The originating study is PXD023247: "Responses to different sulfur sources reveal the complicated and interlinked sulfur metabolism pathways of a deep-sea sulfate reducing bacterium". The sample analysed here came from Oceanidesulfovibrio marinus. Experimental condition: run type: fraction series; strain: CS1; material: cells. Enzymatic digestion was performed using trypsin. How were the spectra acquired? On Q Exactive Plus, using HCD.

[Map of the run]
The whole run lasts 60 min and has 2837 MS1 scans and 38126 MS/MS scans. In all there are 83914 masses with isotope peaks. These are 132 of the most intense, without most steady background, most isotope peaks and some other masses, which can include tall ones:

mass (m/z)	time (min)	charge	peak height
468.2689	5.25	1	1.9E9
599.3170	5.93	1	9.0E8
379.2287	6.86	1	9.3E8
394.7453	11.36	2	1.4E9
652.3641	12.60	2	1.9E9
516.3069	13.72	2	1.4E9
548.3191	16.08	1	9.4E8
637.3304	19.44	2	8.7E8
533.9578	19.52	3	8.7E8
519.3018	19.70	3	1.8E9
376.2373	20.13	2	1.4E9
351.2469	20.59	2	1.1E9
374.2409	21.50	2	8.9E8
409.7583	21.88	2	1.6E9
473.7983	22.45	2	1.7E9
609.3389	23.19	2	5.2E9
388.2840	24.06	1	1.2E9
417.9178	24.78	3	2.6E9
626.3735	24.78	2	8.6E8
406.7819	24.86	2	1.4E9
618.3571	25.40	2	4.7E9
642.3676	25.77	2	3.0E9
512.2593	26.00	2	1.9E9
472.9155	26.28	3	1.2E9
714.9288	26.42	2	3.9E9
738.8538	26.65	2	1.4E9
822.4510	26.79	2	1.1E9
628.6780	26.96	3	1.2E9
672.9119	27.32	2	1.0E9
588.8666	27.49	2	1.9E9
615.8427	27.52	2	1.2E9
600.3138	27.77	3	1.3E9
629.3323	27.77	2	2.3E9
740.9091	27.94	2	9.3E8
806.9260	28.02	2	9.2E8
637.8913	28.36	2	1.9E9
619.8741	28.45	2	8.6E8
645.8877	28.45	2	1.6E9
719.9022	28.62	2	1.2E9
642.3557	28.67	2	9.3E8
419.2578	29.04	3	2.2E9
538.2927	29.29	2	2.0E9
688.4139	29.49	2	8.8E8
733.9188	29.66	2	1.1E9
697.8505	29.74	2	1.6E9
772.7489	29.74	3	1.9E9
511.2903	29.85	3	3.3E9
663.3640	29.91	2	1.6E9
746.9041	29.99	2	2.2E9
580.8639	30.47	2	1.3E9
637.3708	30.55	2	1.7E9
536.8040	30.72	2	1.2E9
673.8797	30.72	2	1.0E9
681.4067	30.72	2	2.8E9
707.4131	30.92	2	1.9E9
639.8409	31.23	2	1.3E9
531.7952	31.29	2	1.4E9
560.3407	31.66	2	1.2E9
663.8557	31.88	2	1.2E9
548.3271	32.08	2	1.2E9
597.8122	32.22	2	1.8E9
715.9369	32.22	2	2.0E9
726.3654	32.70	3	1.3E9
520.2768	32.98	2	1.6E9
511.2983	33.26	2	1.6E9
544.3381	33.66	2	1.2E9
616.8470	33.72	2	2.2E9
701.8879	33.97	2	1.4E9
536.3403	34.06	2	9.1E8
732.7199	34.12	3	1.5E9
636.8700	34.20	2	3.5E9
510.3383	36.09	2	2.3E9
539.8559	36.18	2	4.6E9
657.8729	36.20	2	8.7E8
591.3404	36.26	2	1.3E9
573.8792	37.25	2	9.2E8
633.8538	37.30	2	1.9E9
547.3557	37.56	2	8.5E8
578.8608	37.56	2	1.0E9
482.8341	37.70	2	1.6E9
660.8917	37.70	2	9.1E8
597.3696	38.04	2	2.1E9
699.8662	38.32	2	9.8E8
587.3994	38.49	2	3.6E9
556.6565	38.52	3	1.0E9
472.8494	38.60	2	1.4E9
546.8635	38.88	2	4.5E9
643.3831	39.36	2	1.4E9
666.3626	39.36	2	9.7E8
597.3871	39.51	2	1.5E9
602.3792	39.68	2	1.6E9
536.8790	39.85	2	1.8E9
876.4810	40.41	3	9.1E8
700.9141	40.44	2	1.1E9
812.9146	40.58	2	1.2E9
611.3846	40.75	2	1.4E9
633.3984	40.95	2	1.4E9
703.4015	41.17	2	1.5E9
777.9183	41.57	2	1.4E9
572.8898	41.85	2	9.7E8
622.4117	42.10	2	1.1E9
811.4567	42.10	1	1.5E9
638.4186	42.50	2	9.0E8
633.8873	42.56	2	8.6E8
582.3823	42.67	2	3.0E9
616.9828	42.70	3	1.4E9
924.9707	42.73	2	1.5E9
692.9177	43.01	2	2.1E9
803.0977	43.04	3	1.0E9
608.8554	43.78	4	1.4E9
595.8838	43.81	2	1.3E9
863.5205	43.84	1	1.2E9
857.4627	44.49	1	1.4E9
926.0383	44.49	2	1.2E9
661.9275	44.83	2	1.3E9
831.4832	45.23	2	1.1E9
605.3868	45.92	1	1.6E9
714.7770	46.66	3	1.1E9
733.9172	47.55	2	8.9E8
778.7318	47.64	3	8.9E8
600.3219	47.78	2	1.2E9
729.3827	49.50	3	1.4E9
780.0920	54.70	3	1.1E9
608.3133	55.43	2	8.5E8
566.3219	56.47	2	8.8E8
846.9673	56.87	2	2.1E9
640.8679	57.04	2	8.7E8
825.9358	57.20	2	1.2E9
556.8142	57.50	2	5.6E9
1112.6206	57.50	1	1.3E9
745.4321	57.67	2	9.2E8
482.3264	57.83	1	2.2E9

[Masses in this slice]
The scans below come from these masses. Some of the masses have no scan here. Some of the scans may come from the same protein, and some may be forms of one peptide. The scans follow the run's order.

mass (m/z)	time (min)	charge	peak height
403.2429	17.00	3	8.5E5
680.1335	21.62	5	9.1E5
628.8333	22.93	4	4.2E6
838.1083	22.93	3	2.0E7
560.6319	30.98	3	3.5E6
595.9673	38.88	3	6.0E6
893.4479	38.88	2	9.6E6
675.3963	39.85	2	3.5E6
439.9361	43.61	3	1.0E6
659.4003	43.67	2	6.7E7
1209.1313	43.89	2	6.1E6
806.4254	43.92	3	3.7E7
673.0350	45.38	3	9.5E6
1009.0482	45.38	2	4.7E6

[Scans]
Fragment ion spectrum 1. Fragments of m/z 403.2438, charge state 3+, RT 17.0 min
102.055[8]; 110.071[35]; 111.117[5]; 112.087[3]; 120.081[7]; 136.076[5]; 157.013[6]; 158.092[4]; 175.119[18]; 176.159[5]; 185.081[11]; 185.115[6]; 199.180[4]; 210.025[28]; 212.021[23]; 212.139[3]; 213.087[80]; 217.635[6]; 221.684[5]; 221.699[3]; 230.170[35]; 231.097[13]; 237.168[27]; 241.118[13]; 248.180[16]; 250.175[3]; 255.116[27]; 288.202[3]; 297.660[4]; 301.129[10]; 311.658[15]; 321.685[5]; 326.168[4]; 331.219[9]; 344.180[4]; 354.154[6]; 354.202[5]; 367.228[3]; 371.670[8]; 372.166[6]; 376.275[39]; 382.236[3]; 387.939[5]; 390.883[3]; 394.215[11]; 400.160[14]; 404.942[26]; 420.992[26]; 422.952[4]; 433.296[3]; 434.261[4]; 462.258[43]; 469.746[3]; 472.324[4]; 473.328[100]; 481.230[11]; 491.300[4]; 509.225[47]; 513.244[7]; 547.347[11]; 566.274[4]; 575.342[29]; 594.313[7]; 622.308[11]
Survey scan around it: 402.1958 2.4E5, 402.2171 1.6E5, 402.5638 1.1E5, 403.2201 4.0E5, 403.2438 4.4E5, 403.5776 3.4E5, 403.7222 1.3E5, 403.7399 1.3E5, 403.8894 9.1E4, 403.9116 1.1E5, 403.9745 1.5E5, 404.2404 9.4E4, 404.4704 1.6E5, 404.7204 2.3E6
Interpreted peaks:
  110.071 imm H
  136.076 imm Y
  230.170 tag ion
  237.168 y2^2+
  255.116 b4^2+
  301.129 b2
  311.658 b5^2+
  354.154 b3-H2O
  372.166 b3
  376.275 y1
  473.328 y2
  481.230 a4
  509.225 b4
  594.313 a5
  622.308 b5
Top candidate: HYAHLIPK[TMT6plex]
Conf.: very strong, 98%
Source protein: 2-oxoacid:ferredoxin oxidoreductase subunit gamma (DQK91_04195, A0A6P1ZJW5)

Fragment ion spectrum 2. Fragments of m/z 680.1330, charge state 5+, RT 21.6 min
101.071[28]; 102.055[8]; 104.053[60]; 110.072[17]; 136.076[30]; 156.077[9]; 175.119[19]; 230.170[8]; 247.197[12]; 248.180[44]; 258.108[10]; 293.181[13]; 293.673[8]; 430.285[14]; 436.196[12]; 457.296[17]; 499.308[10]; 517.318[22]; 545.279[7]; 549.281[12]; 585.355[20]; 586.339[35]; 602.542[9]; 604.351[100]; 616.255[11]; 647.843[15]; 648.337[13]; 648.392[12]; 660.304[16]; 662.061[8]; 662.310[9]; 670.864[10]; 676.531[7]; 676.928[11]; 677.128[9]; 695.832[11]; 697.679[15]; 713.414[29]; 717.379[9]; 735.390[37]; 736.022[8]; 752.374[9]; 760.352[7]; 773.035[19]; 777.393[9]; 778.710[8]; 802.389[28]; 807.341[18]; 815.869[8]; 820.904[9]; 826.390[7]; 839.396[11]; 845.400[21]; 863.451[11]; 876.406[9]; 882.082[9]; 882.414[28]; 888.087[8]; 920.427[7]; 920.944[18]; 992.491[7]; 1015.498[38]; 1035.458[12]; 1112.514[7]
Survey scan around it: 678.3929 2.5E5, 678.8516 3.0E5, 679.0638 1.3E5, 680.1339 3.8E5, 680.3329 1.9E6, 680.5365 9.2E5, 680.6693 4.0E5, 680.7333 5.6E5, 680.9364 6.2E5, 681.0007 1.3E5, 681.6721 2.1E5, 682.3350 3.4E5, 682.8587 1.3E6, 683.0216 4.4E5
Interpreted peaks: none
Top candidate: none found

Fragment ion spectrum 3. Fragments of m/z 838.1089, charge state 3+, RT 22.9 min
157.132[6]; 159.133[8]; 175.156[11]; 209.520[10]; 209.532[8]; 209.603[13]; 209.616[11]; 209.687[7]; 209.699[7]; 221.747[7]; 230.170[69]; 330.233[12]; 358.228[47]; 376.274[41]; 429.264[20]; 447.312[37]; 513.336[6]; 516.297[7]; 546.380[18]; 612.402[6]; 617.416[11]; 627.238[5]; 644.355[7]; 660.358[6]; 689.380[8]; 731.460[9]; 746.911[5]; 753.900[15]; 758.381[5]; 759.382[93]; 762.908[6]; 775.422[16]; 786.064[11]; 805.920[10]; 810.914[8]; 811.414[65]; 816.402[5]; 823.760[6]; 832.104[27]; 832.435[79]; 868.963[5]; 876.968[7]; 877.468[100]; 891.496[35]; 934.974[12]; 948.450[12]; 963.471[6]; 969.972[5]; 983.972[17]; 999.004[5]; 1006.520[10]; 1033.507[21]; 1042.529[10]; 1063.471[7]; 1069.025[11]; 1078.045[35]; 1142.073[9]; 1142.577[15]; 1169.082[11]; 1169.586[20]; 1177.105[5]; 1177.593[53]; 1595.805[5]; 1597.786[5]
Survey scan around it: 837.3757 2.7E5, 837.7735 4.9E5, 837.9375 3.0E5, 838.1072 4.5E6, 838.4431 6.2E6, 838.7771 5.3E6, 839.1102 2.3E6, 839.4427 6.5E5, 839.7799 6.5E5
Interpreted peaks:
  230.170 tag ion
  330.233 a1
  358.228 b1
  376.274 y1
  429.264 b2
  447.312 y2
  516.297 b3
  546.380 y3
  617.416 y4
  644.355 b4
  689.380 b9^2+
  731.460 y5
  746.911 y9^2+
  753.900 b10^2+
  759.382 b5
  775.422 y10^2+
  811.414 b11^2+
  816.402 b6
  832.104 p-H2O^3+
  832.435 p-NH3^3+
  868.963 y12-NH3^2+
  877.468 y12^2+
  891.496 y6
  934.974 y13^2+
  948.450 b13^2+
  963.471 b7
  983.972 b14^2+
  999.004 y14^2+
  1006.520 y7
  1033.507 b15^2+
  1042.529 y15^2+
  1069.025 b16^2+
  1078.045 y16^2+
Top candidate: [TMT6plex]-QASQDGFGK[TMT6plex]EDC[Carbamidomethyl]NAVAK[TMT6plex]
Conf.: very strong, 99%
Source protein: NAD(P)-dependent oxidoreductase (DQK91_14375, A0A6P1ZEQ8)

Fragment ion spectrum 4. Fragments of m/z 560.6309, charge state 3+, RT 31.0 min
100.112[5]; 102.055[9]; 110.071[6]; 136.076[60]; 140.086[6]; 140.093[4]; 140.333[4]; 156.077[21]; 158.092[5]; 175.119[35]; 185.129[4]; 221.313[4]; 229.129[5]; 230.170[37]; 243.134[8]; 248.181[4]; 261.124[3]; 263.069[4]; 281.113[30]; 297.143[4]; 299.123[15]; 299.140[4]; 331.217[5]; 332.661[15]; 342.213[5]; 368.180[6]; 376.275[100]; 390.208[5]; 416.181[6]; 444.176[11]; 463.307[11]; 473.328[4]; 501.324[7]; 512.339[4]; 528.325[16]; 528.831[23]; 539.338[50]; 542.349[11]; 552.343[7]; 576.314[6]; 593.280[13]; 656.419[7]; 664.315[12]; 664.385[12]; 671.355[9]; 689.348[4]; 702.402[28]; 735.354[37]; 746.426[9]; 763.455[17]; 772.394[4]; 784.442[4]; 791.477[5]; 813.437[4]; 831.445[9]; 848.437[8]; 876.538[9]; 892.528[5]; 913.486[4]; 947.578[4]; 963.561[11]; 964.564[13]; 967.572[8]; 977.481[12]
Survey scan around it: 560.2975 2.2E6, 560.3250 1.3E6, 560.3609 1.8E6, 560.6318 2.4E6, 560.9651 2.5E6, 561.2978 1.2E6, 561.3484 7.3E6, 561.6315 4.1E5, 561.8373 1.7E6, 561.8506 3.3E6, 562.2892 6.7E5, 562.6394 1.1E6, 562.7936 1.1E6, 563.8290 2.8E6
Interpreted peaks:
  102.055 imm E
  136.076 imm Y
  185.129 internal-AL
  230.170 tag ion
  243.134 internal-LE
  376.275 y1
  539.338 y2
  593.280 b3
  664.315 b4
  671.355 b5-CH4SO
  702.402 y3
  735.354 b5
  784.442 b6-CH4SO
  813.437 y4-H2O
  831.445 y4
  848.437 b6
  913.486 b7-CH4SO
  977.481 b7
Top candidate: [TMT6plex]-SM[Oxidation]EAALEYYK[TMT6plex] via the M+1 peak
Conf.: very strong, 99%
Source protein: NAD(P)-dependent oxidoreductase (DQK91_14375, A0A6P1ZEQ8)

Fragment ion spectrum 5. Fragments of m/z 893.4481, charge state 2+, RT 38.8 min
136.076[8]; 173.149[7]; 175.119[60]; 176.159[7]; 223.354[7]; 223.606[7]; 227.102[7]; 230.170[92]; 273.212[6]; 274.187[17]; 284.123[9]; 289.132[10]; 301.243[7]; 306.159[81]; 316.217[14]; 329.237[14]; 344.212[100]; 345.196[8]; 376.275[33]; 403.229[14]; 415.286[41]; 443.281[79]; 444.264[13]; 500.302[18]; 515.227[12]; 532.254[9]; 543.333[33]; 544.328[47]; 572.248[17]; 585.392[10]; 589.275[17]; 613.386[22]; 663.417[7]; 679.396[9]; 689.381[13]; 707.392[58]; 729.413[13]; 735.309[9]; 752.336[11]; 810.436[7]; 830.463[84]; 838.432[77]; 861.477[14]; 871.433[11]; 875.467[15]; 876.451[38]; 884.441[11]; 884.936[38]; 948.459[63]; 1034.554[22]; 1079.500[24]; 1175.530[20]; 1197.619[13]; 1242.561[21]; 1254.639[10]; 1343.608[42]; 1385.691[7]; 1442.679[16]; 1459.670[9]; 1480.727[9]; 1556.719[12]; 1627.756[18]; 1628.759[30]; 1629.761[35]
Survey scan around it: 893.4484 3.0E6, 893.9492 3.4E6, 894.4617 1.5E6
Interpreted peaks:
  136.076 imm Y
  175.119 y1
  227.102 internal-PE
  230.170 tag ion
  284.123 internal-GPE
  289.132 y2-NH3
  306.159 y2
  316.217 a1
  344.212 b1
  415.286 a2
  443.281 b2
  515.227 y4-NH3
  532.254 y4
  544.328 b3
  572.248 y5-NH3
  589.275 y5
  679.396 a4
  689.381 b4-H2O
  707.392 b4
  735.309 y6-NH3
  752.336 y6
  810.436 a5
  838.432 b5
  884.441 p-H2O^2+
  884.936 p-NH3^2+
  948.459 y8
  1034.554 b7
  1079.500 y9
  1197.619 b8
  1242.561 y10
  1254.639 b9
  1343.608 y11
  1442.679 y12
  1480.727 b11
Top candidate: [TMT6plex]-NVTYMPVYGPEMR
Conf.: very strong, 99%
Source protein: 2-oxoacid:ferredoxin oxidoreductase subunit gamma (DQK91_04195, A0A6P1ZJW5)

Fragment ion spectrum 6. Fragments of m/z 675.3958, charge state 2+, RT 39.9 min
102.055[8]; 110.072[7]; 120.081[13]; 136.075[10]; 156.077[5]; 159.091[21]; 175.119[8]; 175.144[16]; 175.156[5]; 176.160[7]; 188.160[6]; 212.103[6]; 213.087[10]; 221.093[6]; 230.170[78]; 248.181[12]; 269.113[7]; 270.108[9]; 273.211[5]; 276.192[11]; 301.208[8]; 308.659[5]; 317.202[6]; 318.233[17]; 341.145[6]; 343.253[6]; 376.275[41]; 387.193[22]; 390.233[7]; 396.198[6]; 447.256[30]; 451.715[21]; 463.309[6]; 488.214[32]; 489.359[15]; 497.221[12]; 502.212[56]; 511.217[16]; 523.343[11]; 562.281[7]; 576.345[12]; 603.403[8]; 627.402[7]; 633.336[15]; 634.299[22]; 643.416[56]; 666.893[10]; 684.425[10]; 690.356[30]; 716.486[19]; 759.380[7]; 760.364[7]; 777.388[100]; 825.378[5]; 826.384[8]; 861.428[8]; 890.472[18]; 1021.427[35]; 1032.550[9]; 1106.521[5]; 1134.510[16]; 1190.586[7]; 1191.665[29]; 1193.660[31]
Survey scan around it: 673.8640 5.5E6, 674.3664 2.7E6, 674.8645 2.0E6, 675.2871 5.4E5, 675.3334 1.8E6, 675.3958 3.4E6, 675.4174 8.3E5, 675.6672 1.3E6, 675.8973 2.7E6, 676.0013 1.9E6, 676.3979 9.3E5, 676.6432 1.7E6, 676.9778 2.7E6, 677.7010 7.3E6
Interpreted peaks:
  159.091 imm W
  230.170 tag ion
  273.211 a1
  301.208 b1
  376.275 y1
  489.359 y2
  603.403 y3
  634.299 b3
  716.486 y4
  861.428 b5
  1032.550 y6-NH3
Top candidate: [TMT6plex]-AW[Dioxidation]DLNLK[TMT6plex]
Conf.: strong, 90%
Source protein: NAD(P)-dependent oxidoreductase (DQK91_14375, A0A6P1ZEQ8)

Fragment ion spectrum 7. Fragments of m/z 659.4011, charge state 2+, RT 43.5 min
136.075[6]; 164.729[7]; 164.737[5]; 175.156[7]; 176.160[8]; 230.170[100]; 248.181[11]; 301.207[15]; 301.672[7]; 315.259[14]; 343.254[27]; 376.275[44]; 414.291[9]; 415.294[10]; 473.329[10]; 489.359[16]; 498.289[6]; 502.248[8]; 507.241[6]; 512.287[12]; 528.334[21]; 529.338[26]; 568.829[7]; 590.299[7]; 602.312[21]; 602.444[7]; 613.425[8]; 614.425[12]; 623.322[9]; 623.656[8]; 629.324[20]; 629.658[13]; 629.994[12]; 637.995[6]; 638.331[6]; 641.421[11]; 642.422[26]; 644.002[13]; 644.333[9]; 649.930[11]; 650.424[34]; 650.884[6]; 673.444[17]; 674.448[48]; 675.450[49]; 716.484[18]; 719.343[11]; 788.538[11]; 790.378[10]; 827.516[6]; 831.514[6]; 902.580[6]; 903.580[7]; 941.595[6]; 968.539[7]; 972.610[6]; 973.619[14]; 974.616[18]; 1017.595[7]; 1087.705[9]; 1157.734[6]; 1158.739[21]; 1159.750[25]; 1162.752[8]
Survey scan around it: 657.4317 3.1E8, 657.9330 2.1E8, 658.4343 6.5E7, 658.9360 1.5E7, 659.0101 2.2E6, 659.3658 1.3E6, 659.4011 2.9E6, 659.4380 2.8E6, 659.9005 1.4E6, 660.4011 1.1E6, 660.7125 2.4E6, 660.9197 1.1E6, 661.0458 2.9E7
Compared with scan 6, the neutral mass is about 31.99 Da lighter. The peaks in common include scan 6's b1, y1, y2 and y4. Shifted by that mass: that scan's b3 to 602.312.
Interpreted peaks:
  230.170 tag ion
  301.207 b1
  376.275 y1
  489.359 y2
  602.312 b3
  650.884 p-NH3^2+
  716.484 y4
  831.514 y5
  1017.595 y6
Top candidate: [TMT6plex]-AWDLNLK[TMT6plex]
Conf.: strong, 90%
Source protein: NAD(P)-dependent oxidoreductase (DQK91_14375, A0A6P1ZEQ8)

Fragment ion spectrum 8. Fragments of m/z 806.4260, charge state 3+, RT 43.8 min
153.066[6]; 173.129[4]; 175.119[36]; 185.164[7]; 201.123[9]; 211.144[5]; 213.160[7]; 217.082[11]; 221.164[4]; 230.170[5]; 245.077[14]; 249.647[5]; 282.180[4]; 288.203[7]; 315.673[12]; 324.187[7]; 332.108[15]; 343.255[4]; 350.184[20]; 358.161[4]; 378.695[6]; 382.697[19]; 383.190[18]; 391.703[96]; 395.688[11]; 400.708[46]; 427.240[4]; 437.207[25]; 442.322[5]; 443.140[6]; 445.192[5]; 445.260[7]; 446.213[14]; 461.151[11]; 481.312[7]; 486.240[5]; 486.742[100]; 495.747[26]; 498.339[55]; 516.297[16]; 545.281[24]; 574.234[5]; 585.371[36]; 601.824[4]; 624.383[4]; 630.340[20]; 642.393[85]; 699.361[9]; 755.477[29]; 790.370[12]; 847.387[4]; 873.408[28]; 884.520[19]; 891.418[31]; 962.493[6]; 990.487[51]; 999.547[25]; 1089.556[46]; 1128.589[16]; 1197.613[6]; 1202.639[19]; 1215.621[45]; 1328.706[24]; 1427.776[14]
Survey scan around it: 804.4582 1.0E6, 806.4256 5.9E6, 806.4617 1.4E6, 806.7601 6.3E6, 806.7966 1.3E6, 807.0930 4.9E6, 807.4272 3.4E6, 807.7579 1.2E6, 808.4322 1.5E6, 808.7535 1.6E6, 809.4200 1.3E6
Interpreted peaks:
  173.129 internal-TV-CO
  175.119 y1
  185.164 internal-VI-CO
  201.123 internal-TV
  211.144 internal-PL
  213.160 internal-VI
  217.082 internal-SE
  230.170 tag ion
  245.077 internal-ED
  288.203 y2
  332.108 internal-SED
  358.161 internal-DEI
  445.192 internal-ISED
  445.260 b3
  461.151 internal-SEDE
  481.312 y4-NH3
  498.339 y4
  516.297 b4
  585.371 y5
  624.383 y6-H2O
  630.340 b5
  642.393 y6
  755.477 y7
  790.370 b6
  873.408 b7-H2O
  884.520 y8
  891.418 b7
  962.493 a8
  990.487 b8
  999.547 y9
  1089.556 b9
  1128.589 y10
  1197.613 y11-H2O
  1202.639 b10
  1215.621 y11
  1328.706 y12
  1427.776 y13
Top candidate: [TMT6plex]-GGTANC[Carbamidomethyl]TVVISEDEIGSPLIR
Conf.: very strong, 99%
Source protein: 2-oxoacid:ferredoxin oxidoreductase subunit gamma (DQK91_04195, A0A6P1ZJW5)

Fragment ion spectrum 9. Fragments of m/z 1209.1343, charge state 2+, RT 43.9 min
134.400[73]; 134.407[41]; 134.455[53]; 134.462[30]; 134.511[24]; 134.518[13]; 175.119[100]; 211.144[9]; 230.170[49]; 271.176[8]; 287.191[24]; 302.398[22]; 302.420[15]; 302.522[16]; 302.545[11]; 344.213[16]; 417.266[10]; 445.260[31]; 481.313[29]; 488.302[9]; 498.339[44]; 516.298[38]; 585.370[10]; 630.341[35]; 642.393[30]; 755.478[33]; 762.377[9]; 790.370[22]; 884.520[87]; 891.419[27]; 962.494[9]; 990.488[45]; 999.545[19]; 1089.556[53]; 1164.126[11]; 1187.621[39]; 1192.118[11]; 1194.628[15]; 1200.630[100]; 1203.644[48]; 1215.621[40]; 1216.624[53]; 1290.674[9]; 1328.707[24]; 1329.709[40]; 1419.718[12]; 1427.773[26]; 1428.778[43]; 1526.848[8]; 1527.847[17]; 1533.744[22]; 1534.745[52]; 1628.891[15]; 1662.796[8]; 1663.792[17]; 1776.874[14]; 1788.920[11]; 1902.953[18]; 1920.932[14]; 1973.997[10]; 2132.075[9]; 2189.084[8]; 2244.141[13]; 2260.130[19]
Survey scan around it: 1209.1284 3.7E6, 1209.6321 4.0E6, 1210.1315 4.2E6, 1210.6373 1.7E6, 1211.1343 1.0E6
Same neutral mass as scan 8, at another charge and at about the same time. The peaks in common include scan 8's y5, y6, y7, y8, y9, y11, y12 and y13.
Interpreted peaks:
  175.119 y1
  211.144 internal-PL
  230.170 tag ion
  271.176 y2-NH3
  287.191 b1
  344.213 b2
  417.266 a3
  445.260 b3
  481.313 y4-NH3
  488.302 a4
  498.339 y4
  516.298 b4
  585.370 y5
  630.341 b5
  642.393 y6
  755.478 y7
  762.377 a6
  790.370 b6
  884.520 y8
  891.419 b7
  962.494 a8
  990.488 b8
  999.545 y9
  1089.556 b9
  1215.621 y11
  1216.624 y11 M+1
  1328.707 y12
  1427.773 y13
  1428.778 y13 M+1
  1526.848 y14
  1533.744 b13
  1662.796 b14
Top candidate: [TMT6plex]-GGTANC[Carbamidomethyl]TVVISEDEIGSPLIR
Conf.: very strong, 99%
Source protein: 2-oxoacid:ferredoxin oxidoreductase subunit gamma (DQK91_04195, A0A6P1ZJW5)

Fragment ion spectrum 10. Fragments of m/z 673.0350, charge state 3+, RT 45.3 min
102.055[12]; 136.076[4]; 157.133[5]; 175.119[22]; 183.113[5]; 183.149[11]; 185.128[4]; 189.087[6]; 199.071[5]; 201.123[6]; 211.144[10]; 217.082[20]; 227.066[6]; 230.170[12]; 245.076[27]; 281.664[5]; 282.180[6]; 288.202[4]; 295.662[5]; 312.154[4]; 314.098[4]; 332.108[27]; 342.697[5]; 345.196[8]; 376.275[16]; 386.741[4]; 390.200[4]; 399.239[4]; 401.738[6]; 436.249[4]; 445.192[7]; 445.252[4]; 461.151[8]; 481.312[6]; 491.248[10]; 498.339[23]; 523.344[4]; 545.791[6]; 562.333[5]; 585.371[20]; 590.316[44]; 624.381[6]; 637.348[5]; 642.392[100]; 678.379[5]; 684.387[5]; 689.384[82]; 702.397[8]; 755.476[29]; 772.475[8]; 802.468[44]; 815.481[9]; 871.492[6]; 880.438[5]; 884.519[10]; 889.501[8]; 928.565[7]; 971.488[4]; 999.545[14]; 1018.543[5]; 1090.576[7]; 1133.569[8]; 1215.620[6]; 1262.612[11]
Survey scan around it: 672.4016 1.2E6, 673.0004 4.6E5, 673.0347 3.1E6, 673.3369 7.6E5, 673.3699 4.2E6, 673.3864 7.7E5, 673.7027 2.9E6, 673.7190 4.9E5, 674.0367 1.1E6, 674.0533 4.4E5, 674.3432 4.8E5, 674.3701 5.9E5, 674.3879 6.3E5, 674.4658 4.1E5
Against scan 9, the neutral mass is about 400.17 Da lighter. Shared peaks include that scan's y1, y4, y5, y6, y7, y8, y9 and y11. Shifted by that mass: scan 9's b6 to 390.200 (b1 here), b7 to 491.248 (b2 here), b8 to 590.316 (b3 here), b9 to 689.384 (b4 here), b13 to 1133.569 (b8 here).
Interpreted peaks:
  102.055 imm E
  175.119 y1
  183.113 internal-TV-H2O
  183.149 internal-PL-CO
  189.087 internal-SE-CO
  199.071 internal-SE-H2O
  201.123 internal-TV
  211.144 internal-PL
  217.082 internal-SE
  227.066 internal-ED-H2O
  230.170 tag ion
  245.076 internal-ED
  288.202 y2
  314.098 internal-SED-H2O
  332.108 internal-SED
  390.200 b1
  445.192 internal-ISED
  461.151 internal-SEDE
  481.312 y4-NH3
  491.248 b2
  498.339 y4
  585.371 y5
  590.316 b3
  624.381 y6-H2O
  642.392 y6
  689.384 b4
  755.476 y7
  802.468 b5
  871.492 b6-H2O
  884.519 y8
  889.501 b6
  999.545 y9
  1018.543 b7
  1133.569 b8
  1215.620 y11
  1262.612 b9
Top candidate: [TMT6plex]-C[Carbamidomethyl]TVVISEDEIGSPLIR
Conf.: very strong, 99%
Source protein: 2-oxoacid:ferredoxin oxidoreductase subunit gamma (DQK91_04195, A0A6P1ZJW5)

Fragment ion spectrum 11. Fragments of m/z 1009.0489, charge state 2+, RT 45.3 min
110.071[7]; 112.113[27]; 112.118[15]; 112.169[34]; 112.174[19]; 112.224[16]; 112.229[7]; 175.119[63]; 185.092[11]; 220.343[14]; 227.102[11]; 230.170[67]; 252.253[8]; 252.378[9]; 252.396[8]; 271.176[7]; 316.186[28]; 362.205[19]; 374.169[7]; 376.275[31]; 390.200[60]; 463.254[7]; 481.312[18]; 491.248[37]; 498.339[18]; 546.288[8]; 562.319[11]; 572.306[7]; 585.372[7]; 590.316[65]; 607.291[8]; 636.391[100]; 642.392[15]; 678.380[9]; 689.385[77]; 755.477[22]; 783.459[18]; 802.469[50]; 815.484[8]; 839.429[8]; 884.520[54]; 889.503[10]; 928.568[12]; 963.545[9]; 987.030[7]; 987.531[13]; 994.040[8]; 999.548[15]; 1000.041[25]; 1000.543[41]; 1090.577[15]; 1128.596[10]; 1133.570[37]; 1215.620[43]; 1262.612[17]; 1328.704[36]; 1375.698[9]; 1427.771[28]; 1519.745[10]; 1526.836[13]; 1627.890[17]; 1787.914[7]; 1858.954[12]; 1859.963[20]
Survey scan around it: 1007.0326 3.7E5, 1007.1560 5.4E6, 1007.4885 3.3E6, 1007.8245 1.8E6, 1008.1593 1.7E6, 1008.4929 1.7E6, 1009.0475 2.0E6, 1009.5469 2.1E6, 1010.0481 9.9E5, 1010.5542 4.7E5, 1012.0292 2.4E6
Same neutral mass as scan 10, in a different charge state and at about the same time. Recurring here: scan 10's y1, y4, y5, y6, y7, y8, y9 and y11.
Interpreted peaks:
  175.119 y1
  185.092 internal-SP
  230.170 tag ion
  271.176 y2-NH3
  362.205 a1
  390.200 b1
  463.254 a2
  481.312 y4-NH3
  491.248 b2
  498.339 y4
  562.319 a3
  572.306 b3-H2O
  585.372 y5
  590.316 b3
  642.392 y6
  689.385 b4
  755.477 y7
  802.469 b5
  884.520 y8
  889.503 b6
  999.548 y9
  1000.041 p-H2O^2+
  1000.543 p-H2O^2+ M+1
  1128.596 y10
  1133.570 b8
  1215.620 y11
  1262.612 b9
  1328.704 y12
  1375.698 b10
  1427.771 y13
  1519.745 b12
  1526.836 y14
  1627.890 y15
Top candidate: [TMT6plex]-C[Carbamidomethyl]TVVISEDEIGSPLIR
Conf.: very strong, 99%
Source protein: 2-oxoacid:ferredoxin oxidoreductase subunit gamma (DQK91_04195, A0A6P1ZJW5)

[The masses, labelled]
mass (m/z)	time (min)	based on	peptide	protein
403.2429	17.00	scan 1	HYAHLIPK[TMT6plex]	2-oxoacid:ferredoxin oxidoreductase subunit gamma (A0A6P1ZJW5)
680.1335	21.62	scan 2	unknown	-
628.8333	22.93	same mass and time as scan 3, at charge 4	[TMT6plex]-QASQDGFGK[TMT6plex]EDC[Carbamidomethyl]NAVAK[TMT6plex]	NAD(P)-dependent oxidoreductase (A0A6P1ZEQ8)
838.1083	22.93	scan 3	[TMT6plex]-QASQDGFGK[TMT6plex]EDC[Carbamidomethyl]NAVAK[TMT6plex]	NAD(P)-dependent oxidoreductase (A0A6P1ZEQ8)
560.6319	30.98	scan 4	[TMT6plex]-SM[Oxidation]EAALEYYK[TMT6plex] via the M+1 peak	NAD(P)-dependent oxidoreductase (A0A6P1ZEQ8)
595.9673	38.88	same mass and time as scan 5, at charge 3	[TMT6plex]-NVTYMPVYGPEMR	2-oxoacid:ferredoxin oxidoreductase subunit gamma (A0A6P1ZJW5)
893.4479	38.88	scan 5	[TMT6plex]-NVTYMPVYGPEMR	2-oxoacid:ferredoxin oxidoreductase subunit gamma (A0A6P1ZJW5)
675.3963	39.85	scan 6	[TMT6plex]-AW[Dioxidation]DLNLK[TMT6plex]	NAD(P)-dependent oxidoreductase (A0A6P1ZEQ8)
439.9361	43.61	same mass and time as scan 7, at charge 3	[TMT6plex]-AWDLNLK[TMT6plex]	NAD(P)-dependent oxidoreductase (A0A6P1ZEQ8)
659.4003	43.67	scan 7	[TMT6plex]-AWDLNLK[TMT6plex]	NAD(P)-dependent oxidoreductase (A0A6P1ZEQ8)
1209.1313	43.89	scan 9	[TMT6plex]-GGTANC[Carbamidomethyl]TVVISEDEIGSPLIR	2-oxoacid:ferredoxin oxidoreductase subunit gamma (A0A6P1ZJW5)
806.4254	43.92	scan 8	[TMT6plex]-GGTANC[Carbamidomethyl]TVVISEDEIGSPLIR	2-oxoacid:ferredoxin oxidoreductase subunit gamma (A0A6P1ZJW5)
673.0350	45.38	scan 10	[TMT6plex]-C[Carbamidomethyl]TVVISEDEIGSPLIR	2-oxoacid:ferredoxin oxidoreductase subunit gamma (A0A6P1ZJW5)
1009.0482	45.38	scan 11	[TMT6plex]-C[Carbamidomethyl]TVVISEDEIGSPLIR	2-oxoacid:ferredoxin oxidoreductase subunit gamma (A0A6P1ZJW5)

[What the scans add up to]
- Scans 1, 5, 8, 9, 10 and 11: 4 peptides of 2-oxoacid:ferredoxin oxidoreductase subunit gamma (DQK91_04195, A0A6P1ZJW5). These scans cover residues 34-67 and 161-168 of its 187 residues.
- Scans 3, 4, 6 and 7: 3 peptides of NAD(P)-dependent oxidoreductase (DQK91_14375, A0A6P1ZEQ8). These scans cover residues 249-282 of its 286 residues.